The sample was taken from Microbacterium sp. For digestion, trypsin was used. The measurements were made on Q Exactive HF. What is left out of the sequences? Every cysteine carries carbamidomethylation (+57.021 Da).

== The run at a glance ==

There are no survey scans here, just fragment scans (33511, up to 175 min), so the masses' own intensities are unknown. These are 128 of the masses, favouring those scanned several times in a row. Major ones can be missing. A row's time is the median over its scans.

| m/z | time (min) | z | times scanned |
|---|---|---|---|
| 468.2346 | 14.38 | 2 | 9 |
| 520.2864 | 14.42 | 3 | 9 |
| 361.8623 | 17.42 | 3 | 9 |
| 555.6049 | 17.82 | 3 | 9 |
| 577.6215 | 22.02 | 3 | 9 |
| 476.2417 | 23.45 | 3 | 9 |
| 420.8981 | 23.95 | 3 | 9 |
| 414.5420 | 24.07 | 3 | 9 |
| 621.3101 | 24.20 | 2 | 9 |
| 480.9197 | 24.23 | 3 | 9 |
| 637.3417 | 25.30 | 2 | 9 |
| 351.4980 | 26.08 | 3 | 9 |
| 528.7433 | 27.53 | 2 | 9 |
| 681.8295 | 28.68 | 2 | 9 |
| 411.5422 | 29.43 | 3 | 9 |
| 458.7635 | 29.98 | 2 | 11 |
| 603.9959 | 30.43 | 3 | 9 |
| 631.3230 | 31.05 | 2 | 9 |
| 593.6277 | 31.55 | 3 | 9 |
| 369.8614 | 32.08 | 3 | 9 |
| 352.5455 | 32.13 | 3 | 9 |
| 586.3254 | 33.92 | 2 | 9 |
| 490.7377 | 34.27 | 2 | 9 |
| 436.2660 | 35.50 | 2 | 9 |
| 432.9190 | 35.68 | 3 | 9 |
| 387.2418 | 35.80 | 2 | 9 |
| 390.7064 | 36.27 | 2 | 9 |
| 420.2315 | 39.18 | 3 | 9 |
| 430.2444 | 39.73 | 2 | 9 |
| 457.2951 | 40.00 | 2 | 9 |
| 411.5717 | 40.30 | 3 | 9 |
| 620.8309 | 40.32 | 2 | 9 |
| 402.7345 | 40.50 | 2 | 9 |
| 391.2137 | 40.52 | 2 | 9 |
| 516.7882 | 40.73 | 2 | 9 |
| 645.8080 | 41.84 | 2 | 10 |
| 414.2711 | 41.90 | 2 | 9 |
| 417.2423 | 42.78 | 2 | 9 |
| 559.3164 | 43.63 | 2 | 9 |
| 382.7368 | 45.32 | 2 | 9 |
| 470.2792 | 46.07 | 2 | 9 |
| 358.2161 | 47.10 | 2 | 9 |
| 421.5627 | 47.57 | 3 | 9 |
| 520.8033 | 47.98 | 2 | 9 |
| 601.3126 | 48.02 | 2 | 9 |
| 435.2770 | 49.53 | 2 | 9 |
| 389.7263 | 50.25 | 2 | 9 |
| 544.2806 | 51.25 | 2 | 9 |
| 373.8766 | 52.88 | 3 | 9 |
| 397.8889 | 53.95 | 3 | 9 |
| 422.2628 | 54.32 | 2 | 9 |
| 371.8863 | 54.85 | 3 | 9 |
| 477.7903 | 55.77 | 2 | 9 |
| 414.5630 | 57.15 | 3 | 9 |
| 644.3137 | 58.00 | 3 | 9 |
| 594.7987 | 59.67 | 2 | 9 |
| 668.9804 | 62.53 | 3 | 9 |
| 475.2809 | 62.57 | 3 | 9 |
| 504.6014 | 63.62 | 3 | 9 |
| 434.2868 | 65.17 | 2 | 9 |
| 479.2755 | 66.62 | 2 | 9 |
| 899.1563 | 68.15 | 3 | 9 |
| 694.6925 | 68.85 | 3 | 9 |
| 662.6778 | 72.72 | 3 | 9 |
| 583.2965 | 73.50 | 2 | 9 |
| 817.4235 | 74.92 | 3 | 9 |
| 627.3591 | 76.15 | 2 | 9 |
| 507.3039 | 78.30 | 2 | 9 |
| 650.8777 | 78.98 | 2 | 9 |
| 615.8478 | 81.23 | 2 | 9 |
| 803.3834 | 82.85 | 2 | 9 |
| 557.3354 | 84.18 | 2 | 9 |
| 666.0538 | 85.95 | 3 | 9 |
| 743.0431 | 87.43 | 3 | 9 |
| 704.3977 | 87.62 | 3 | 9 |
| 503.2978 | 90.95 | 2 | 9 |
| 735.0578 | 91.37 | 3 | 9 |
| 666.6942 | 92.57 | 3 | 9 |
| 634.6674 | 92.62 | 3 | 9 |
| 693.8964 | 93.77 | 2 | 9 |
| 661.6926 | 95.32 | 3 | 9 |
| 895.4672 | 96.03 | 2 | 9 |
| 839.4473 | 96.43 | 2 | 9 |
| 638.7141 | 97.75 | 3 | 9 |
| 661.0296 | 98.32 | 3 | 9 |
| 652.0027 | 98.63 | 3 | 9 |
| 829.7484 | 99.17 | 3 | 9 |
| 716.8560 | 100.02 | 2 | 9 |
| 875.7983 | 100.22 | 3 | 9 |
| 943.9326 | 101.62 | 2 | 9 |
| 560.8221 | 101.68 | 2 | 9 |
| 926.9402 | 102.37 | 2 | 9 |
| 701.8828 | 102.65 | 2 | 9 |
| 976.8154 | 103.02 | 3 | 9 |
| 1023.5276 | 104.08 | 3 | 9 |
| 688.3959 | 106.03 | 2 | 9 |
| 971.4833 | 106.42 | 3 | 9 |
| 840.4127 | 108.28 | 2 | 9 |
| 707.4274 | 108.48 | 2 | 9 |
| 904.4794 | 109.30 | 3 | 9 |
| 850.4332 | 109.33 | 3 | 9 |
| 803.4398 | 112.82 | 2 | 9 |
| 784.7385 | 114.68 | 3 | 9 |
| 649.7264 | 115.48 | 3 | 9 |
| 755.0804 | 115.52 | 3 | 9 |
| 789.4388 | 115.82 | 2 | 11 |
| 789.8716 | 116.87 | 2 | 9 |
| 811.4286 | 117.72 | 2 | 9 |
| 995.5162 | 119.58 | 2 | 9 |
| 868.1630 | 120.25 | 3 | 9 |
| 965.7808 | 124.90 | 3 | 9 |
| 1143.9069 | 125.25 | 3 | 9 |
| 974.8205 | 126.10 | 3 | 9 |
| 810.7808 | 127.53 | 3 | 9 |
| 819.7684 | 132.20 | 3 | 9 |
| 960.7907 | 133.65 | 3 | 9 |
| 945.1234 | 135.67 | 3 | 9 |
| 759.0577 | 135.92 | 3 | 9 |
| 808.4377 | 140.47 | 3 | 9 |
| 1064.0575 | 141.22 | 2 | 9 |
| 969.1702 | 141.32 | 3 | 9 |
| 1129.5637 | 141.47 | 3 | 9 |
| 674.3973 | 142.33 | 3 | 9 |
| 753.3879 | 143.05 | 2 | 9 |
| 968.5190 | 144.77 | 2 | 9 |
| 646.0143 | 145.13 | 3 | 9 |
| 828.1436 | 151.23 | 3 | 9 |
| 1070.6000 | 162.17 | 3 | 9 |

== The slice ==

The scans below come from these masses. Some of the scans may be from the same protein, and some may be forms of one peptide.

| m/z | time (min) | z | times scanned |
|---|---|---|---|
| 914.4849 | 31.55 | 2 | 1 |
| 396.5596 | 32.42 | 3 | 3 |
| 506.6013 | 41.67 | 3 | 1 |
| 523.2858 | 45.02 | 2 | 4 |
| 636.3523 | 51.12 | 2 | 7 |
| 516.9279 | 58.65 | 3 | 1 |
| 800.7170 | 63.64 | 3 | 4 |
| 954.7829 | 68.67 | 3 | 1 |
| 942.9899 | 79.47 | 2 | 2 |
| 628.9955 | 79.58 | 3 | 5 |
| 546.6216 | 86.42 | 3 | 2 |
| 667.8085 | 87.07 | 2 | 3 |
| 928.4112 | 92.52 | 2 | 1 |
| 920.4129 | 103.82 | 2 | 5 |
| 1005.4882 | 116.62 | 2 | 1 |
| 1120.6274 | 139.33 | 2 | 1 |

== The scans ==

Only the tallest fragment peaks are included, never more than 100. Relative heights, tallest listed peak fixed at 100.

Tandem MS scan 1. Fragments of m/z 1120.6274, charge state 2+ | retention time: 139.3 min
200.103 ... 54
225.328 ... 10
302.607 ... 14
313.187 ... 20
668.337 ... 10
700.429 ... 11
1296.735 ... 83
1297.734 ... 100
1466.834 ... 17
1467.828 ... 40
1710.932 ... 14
Hits:
  AQLFASGVGLPWALEAQQLLK | 90%
Protein: Pyruvate dehydrogenase (Acetyl-transferring), homodimeric type (aceE, A0ACD4BAR4, Microbacterium maritypicum)
Marked peaks: 200.103 b2 | 313.187 b3 | 668.337 internal PWALEA | 700.429 y6 | 1296.735 y11 | 1297.734 y11 13C | 1466.834 y13

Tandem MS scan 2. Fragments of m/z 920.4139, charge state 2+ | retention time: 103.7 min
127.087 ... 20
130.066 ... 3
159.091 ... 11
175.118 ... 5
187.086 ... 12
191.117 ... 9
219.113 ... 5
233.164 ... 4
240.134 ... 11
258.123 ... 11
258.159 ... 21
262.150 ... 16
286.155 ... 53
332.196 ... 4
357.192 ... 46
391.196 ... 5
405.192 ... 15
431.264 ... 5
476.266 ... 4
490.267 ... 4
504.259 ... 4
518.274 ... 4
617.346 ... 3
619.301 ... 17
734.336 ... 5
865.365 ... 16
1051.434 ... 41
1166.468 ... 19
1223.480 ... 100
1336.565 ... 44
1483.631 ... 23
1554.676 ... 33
Hits:
  VWAFLGDGEMDEVESR | 99%
Protein: Pyruvate dehydrogenase (Acetyl-transferring), homodimeric type (aceE, A0ACD4BAR4, Microbacterium maritypicum)
Marked peaks: 159.091 imm(W) | 175.118 y1 | 191.117 internal AF-CO | 219.113 internal AF | 258.123 internal WA | 258.159 a2 | 262.150 y2 | 286.155 b2 | 332.196 internal AFL | 357.192 b3 | 391.196 y3 | 405.192 internal WAF | 476.266 a4 | 490.267 y4 | 504.259 b4 | 518.274 internal WAFL | 617.346 b5 | 619.301 y5 | 734.336 y6 | 865.365 y7 | 1051.434 y9 | 1166.468 y10 | 1223.480 y11 | 1336.565 y12 | 1483.631 y13 | 1554.676 y14

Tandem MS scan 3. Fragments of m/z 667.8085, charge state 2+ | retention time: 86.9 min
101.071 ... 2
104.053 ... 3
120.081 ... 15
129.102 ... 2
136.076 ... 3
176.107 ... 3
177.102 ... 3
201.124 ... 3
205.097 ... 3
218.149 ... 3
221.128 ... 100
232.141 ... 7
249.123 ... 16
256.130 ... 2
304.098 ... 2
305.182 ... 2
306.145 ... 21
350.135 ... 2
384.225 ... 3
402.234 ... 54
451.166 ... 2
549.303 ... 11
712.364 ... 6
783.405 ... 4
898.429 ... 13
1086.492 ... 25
Hits:
  TFGMDAYFPSAK | 99%
Protein: Pyruvate dehydrogenase (Acetyl-transferring), homodimeric type (aceE, A0ACD4BAR4, Microbacterium maritypicum)
Marked peaks: 104.053 imm(M) | 120.081 imm(F) | 129.102 y1-H2O | 136.076 imm(Y) | 177.102 internal FG-CO | 201.124 y2-NH3 | 205.097 internal FG | 218.149 y2 | 221.128 a2 | 249.123 b2 | 256.130 internal PSA | 304.098 internal GMD | 305.182 y3 | 306.145 b3 | 350.135 internal DAY | 384.225 y4-H2O | 402.234 y4 | 451.166 internal FGMD | 549.303 y5 | 712.364 y6 | 783.405 y7 | 898.429 y8 | 1086.492 y10

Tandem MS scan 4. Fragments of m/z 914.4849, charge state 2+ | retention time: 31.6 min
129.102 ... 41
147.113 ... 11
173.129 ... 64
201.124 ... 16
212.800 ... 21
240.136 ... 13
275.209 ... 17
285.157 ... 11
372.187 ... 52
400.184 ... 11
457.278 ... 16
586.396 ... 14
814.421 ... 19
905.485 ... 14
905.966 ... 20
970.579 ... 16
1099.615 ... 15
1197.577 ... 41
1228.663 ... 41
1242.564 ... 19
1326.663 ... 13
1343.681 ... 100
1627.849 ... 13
Hits:
  SLNGIDEENNRPTLKK | 99%
Protein: 30S ribosomal protein S9 (rpsI, A0ACD4B938, Microbacterium maritypicum)
Marked peaks: 129.102 y1-H2O | 147.113 y1 | 173.129 a2 | 201.124 b2 | 275.209 y2 | 285.157 internal LNG | 372.187 b4 | 400.184 internal NGID | 586.396 y5 | 814.421 y14^2 | 905.485 parent-H2O^2 | 905.966 parent-NH3^2 | 970.579 y8 | 1099.615 y9 | 1228.663 y10 | 1242.564 b11 | 1326.663 y11-NH3 | 1343.681 y11 | 1627.849 y14

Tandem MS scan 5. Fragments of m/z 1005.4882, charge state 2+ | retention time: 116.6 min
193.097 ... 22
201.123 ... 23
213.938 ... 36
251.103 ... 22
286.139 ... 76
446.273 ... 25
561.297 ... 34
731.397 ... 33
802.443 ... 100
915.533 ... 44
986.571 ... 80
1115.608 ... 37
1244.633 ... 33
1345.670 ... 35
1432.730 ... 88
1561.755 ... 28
Hits:
  DLGYESTEEALAAVDATVR | 99%
Protein: Isoleucine--tRNA ligase (ileS, A0ACD4BAE7, Microbacterium maritypicum)
Marked peaks: 201.123 a2 | 286.139 b3 | 446.273 y4 | 561.297 y5 | 731.397 y7 | 802.443 y8 | 915.533 y9 | 986.571 y10 | 1115.608 y11 | 1244.633 y12 | 1345.670 y13 | 1432.730 y14 | 1561.755 y15

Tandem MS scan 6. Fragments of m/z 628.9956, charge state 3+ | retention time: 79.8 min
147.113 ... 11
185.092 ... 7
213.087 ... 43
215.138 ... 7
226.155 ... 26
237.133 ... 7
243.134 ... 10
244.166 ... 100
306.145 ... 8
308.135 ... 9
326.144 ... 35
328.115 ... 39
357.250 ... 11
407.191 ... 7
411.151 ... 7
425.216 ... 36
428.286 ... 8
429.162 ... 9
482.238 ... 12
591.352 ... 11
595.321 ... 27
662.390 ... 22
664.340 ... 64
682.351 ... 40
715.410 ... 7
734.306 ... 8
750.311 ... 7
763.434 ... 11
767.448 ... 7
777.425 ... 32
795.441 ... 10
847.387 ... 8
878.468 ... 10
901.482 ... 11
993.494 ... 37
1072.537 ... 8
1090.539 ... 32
Hits:
  STHVGLSLPDDTAYALPK | 99%
Protein: Pyruvate dehydrogenase (Acetyl-transferring), homodimeric type (aceE, A0ACD4BAR4, Microbacterium maritypicum)
Marked peaks: 147.113 y1 | 185.092 internal PD-CO | 213.087 internal PD | 226.155 y2-H2O | 237.133 internal HV | 244.166 y2 | 306.145 internal AYA | 308.135 b3-H2O | 326.144 b3 | 328.115 internal PDD | 357.250 y3 | 407.191 internal TAYA | 425.216 b4 | 428.286 y4 | 429.162 internal PDDT | 482.238 b5 | 591.352 y5 | 595.321 b6 | 662.390 y6 | 664.340 b7-H2O | 682.351 b7 | 763.434 y7 | 777.425 b8-H2O | 795.441 b8 | 878.468 y8 | 993.494 y9 | 1072.537 y10-H2O | 1090.539 y10

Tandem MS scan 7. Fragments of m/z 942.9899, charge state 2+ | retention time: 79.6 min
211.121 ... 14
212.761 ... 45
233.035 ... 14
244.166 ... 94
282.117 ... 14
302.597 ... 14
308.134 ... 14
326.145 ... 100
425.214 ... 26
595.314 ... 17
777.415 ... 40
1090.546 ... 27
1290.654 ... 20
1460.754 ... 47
Same neutral mass as scan 6, in a different charge state and at about the same time. Shared peaks include scan 6's b3, b4, b6, y2 and y10.
Hits:
  STHVGLSLPDDTAYALPK | 90%
Protein: Pyruvate dehydrogenase (Acetyl-transferring), homodimeric type (aceE, A0ACD4BAR4, Microbacterium maritypicum)
Marked peaks: 244.166 y2 | 308.134 b3-H2O | 326.145 b3 | 425.214 b4 | 595.314 b6 | 777.415 b8-H2O | 1090.546 y10 | 1290.654 y12 | 1460.754 y14

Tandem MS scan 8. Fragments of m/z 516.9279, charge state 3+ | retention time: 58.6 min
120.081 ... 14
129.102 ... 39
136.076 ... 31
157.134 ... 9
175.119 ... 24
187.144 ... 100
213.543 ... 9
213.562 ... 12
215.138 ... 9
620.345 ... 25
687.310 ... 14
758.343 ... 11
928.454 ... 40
Hits:
  TLYDKGLAYEGYR | 90%
Protein: Isoleucine--tRNA ligase (ileS, A0ACD4BAE7, Microbacterium maritypicum)
Marked peaks: 136.076 imm(Y) | 175.119 y1 | 187.144 a2 | 215.138 b2 | 687.310 y5 | 758.343 y6 | 928.454 y8

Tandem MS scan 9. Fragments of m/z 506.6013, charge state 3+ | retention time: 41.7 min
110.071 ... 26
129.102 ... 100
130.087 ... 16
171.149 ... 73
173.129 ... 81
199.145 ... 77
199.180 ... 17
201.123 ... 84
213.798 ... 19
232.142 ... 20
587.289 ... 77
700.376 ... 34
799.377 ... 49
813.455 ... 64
Hits:
  TVKGYGLGPHFEGR | 60%
Protein: Pyruvate dehydrogenase (Acetyl-transferring), homodimeric type (aceE, A0ACD4BAR4, Microbacterium maritypicum), if the peptide is right
Marked peaks: 110.071 imm(H) | 173.129 a2 | 201.123 b2 | 232.142 y2 | 799.377 y7

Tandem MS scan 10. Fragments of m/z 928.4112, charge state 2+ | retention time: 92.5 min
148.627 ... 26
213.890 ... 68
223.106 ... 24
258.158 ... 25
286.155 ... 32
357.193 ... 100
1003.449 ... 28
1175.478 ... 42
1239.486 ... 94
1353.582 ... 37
Compared with scan 2, the neutral mass is about 15.99 Da heavier. The peaks in common include scan 2's b2 and b3. Shifted by that mass: that scan's y11 to 1239.486.
Hits:
  VWAFLGDGEM(+15.99)DEVESR | 60%
Protein: Pyruvate dehydrogenase (Acetyl-transferring), homodimeric type (aceE, A0ACD4BAR4, Microbacterium maritypicum), if the peptide is right
Marked peaks: 258.158 a2 | 286.155 b2 | 357.193 b3 | 1175.478 y11-CH4SO | 1239.486 y11

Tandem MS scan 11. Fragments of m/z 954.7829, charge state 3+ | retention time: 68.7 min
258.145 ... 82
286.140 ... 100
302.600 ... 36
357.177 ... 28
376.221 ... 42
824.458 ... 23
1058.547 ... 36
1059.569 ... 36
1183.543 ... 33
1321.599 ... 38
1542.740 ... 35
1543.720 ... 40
Hits:
  DGLAADEHNFLHPEEEPHTAYLTQK | 90%
Protein: Pyruvate dehydrogenase (Acetyl-transferring), homodimeric type (aceE, A0ACD4BAR4, Microbacterium maritypicum)
Marked peaks: 258.145 a3 | 286.140 b3 | 357.177 b4 | 376.221 y3 | 824.458 y7 | 1058.547 y9 | 1183.543 b11 | 1542.740 y13

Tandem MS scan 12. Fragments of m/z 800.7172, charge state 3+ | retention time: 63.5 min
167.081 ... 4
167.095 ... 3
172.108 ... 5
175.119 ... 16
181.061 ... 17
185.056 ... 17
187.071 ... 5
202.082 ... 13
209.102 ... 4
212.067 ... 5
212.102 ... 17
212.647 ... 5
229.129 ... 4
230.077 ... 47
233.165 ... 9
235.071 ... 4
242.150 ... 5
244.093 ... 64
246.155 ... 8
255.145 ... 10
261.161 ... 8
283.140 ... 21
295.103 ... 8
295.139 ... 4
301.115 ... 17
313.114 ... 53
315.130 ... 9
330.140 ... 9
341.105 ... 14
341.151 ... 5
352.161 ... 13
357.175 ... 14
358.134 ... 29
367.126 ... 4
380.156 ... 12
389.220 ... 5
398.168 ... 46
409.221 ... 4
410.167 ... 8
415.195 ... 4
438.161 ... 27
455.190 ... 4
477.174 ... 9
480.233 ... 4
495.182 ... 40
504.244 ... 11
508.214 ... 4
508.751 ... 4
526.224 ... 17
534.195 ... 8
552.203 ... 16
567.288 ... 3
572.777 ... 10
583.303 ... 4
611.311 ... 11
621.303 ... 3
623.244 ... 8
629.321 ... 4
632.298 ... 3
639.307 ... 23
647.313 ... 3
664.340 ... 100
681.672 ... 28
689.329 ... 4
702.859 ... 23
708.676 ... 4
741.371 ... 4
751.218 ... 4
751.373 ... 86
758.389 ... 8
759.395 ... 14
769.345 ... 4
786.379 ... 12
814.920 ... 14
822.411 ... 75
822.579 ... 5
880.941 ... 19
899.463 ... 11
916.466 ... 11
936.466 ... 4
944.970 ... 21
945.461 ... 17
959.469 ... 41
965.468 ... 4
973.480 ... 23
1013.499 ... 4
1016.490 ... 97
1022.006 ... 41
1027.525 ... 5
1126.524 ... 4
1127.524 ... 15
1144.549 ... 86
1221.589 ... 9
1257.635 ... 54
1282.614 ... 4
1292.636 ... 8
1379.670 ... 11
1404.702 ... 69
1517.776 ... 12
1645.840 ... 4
Hits:
  GADNPGGADQIFIQGHASPGTYAR | 99%
Protein: Pyruvate dehydrogenase (Acetyl-transferring), homodimeric type (aceE, A0ACD4BAR4, Microbacterium maritypicum)
Marked peaks: 175.119 y1 | 187.071 internal AD | 202.082 internal DN-CO | 209.102 internal HA | 212.102 internal NP | 229.129 y2-NH3 | 230.077 internal DN | 233.165 internal IF-CO | 242.150 internal QI | 244.093 b3 | 246.155 y2 | 261.161 internal IF | 283.140 internal PGGA | 301.115 internal ADN | 315.130 internal ADQ | 330.140 a4 | 357.175 internal DQI | 358.134 b4 | 389.220 internal QIF | 398.168 internal ADNP | 409.221 y3 | 438.161 b5-NH3 | 455.190 b5 | 480.233 y9^2 | 495.182 b6-NH3 | 504.244 internal DQIF | 508.751 y10^2 | 526.224 internal PGGADQ | 552.203 b7-NH3 | 567.288 y5 | 572.777 y11^2 | 623.244 b8-NH3 | 629.321 y12^2 | 647.313 y6-NH3 | 664.340 y6 | 702.859 y13^2 | 751.373 y7 | 759.395 y14^2 | 814.920 y15-NH3^2 | 822.411 y8 | 880.941 y16^2 | 916.466 y17^2 | 944.970 y18^2 | 959.469 y9 | 973.480 y19^2 | 1013.499 y20-NH3^2 | 1016.490 y10 | 1022.006 y20^2 | 1127.524 y11-NH3 | 1144.549 y11 | 1257.635 y12 | 1404.702 y13 | 1517.776 y14 | 1645.840 y15

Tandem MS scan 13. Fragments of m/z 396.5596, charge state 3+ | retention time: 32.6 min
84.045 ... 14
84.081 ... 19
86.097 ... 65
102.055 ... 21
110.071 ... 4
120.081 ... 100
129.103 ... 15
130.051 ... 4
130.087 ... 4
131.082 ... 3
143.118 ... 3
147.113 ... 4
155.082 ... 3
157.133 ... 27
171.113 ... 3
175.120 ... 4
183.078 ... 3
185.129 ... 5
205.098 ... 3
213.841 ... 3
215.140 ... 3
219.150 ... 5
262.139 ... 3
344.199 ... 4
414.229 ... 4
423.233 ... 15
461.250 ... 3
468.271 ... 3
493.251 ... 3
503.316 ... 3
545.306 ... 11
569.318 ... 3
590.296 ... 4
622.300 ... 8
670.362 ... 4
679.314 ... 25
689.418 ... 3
Hits:
  ALEANSVLKDK | 85%
Protein: Iron-siderophore ABC transporter substrate-binding protein (F6W70_11240, A0AAD3X0G7, Microbacterium maritypicum)
Marked peaks: 84.045 imm(E-H2O) | 84.081 imm(K-NH3) | 86.097 imm(L/I) | 102.055 imm(E) | 129.103 y1-H2O | 130.087 y1-NH3 | 147.113 y1 | 157.133 a2 | 185.129 b2 | 262.139 y2 | 503.316 y4 | 689.418 y6

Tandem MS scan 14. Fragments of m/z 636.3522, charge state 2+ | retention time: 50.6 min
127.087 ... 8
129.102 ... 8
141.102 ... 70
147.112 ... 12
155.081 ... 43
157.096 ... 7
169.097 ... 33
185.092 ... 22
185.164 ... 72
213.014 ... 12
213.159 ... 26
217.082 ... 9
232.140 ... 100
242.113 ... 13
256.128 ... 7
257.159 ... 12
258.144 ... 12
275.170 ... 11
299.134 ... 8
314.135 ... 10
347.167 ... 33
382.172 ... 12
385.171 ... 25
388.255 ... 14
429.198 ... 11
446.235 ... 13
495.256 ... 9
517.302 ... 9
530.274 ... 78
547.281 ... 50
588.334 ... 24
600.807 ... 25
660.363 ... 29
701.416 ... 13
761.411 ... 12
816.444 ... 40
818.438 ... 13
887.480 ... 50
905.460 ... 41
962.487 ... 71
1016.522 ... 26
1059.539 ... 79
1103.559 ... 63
Hits:
  IVPGSGTITVN(+0.98)GR | 70%
  LVPGSGTITVN(+0.98)GR | 25%
I/L variants: identical fragment masses.
Protein: 30S ribosomal protein S9 (rpsI, A0ACD4B938, Microbacterium maritypicum)
Marked peaks, assuming the first: 127.087 internal PG-CO | 155.081 internal PG | 185.164 a2 | 213.159 b2 | 232.140 y2 | 242.113 internal PGS | 299.134 internal PGSG | 347.167 y3 | 446.235 y4 | 530.274 y11^2 | 547.281 y5 | 660.363 y6 | 761.411 y7 | 818.438 y8 | 905.460 y9 | 962.487 y10 | 1059.539 y11

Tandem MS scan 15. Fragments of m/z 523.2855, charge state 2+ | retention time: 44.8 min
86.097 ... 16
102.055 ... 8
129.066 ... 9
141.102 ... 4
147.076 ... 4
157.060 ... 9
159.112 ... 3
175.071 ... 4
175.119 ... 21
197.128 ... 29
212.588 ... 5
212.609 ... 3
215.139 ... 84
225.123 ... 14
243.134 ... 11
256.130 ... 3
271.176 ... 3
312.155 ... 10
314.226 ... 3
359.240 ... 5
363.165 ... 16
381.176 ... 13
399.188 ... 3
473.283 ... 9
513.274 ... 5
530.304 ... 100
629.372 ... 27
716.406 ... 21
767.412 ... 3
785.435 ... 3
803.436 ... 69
Hits:
  ELSSVGNALR | 99%
Protein: Isoleucine--tRNA ligase (ileS, A0ACD4BAE7, Microbacterium maritypicum)
Marked peaks: 86.097 imm(L/I) | 102.055 a1 | 147.076 internal SS-CO | 157.060 internal SS-H2O | 175.071 internal SS | 175.119 y1 | 215.139 a2 | 225.123 b2-H2O | 243.134 b2 | 271.176 y2-NH3 | 312.155 b3-H2O | 359.240 y3 | 399.188 b4-H2O | 473.283 y4 | 513.274 y5-NH3 | 530.304 y5 | 629.372 y6 | 716.406 y7 | 803.436 y8

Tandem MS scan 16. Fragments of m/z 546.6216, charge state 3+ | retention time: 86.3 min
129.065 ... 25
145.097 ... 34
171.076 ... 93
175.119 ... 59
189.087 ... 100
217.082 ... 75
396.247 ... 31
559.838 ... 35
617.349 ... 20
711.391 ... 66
Hits:
  TDSTDVLDRYILAR | 90%
Protein: Isoleucine--tRNA ligase (ileS, A0ACD4BAE7, Microbacterium maritypicum)
Marked peaks: 175.119 y1 | 189.087 a2 | 217.082 b2 | 396.247 y6^2 | 559.838 y9^2 | 617.349 y10^2 | 711.391 y12^2

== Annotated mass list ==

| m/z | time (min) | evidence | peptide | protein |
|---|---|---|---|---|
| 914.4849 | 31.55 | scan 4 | SLNGIDEENNRPTLKK | rpsI |
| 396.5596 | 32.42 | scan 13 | ALEANSVLKDK | Iron-siderophore ABC transporter substrate-binding protein (A0AAD3X0G7) |
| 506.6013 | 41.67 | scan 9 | TVKGYGLGPHFEGR (uncertain) | aceE, if the peptide is right |
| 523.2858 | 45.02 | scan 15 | ELSSVGNALR | ileS |
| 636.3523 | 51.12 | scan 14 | IVPGSGTITVN(+0.98)GR (I or L uncertain) | rpsI |
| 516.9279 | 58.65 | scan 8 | TLYDKGLAYEGYR | ileS |
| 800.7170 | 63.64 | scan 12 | GADNPGGADQIFIQGHASPGTYAR | aceE |
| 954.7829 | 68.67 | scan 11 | DGLAADEHNFLHPEEEPHTAYLTQK | aceE |
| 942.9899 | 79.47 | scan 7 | STHVGLSLPDDTAYALPK | aceE |
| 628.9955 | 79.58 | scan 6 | STHVGLSLPDDTAYALPK | aceE |
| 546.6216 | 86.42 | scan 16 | TDSTDVLDRYILAR | ileS |
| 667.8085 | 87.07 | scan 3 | TFGMDAYFPSAK | aceE |
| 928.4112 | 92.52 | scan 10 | VWAFLGDGEM(+15.99)DEVESR (uncertain) | aceE, if the peptide is right |
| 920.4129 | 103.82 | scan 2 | VWAFLGDGEMDEVESR | aceE |
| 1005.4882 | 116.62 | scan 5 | DLGYESTEEALAAVDATVR | ileS |
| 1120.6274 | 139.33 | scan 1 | AQLFASGVGLPWALEAQQLLK | aceE |

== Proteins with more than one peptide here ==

- Scans 1, 2, 3, 6, 7, 11 and 12: 6 peptides of Pyruvate dehydrogenase (Acetyl-transferring), homodimeric type (aceE, A0ACD4BAR4, Microbacterium maritypicum). These scans cover residues 134-157, 233-248, 480-497, 538-549, 742-762 and 783-807 of its 908 residues. Scans 9 and 10 may belong here too.
- Scans 4 and 14: 2 peptides of 30S ribosomal protein S9 (rpsI, A0ACD4B938, Microbacterium maritypicum). These scans cover residues 51-63 and 116-131 of its 161 residues.
- Scans 5, 8, 15 and 16: 4 peptides of Isoleucine--tRNA ligase (ileS, A0ACD4BAE7, Microbacterium maritypicum). These scans cover residues 175-187, 308-326, 736-749 and 867-876 of its 1129 residues.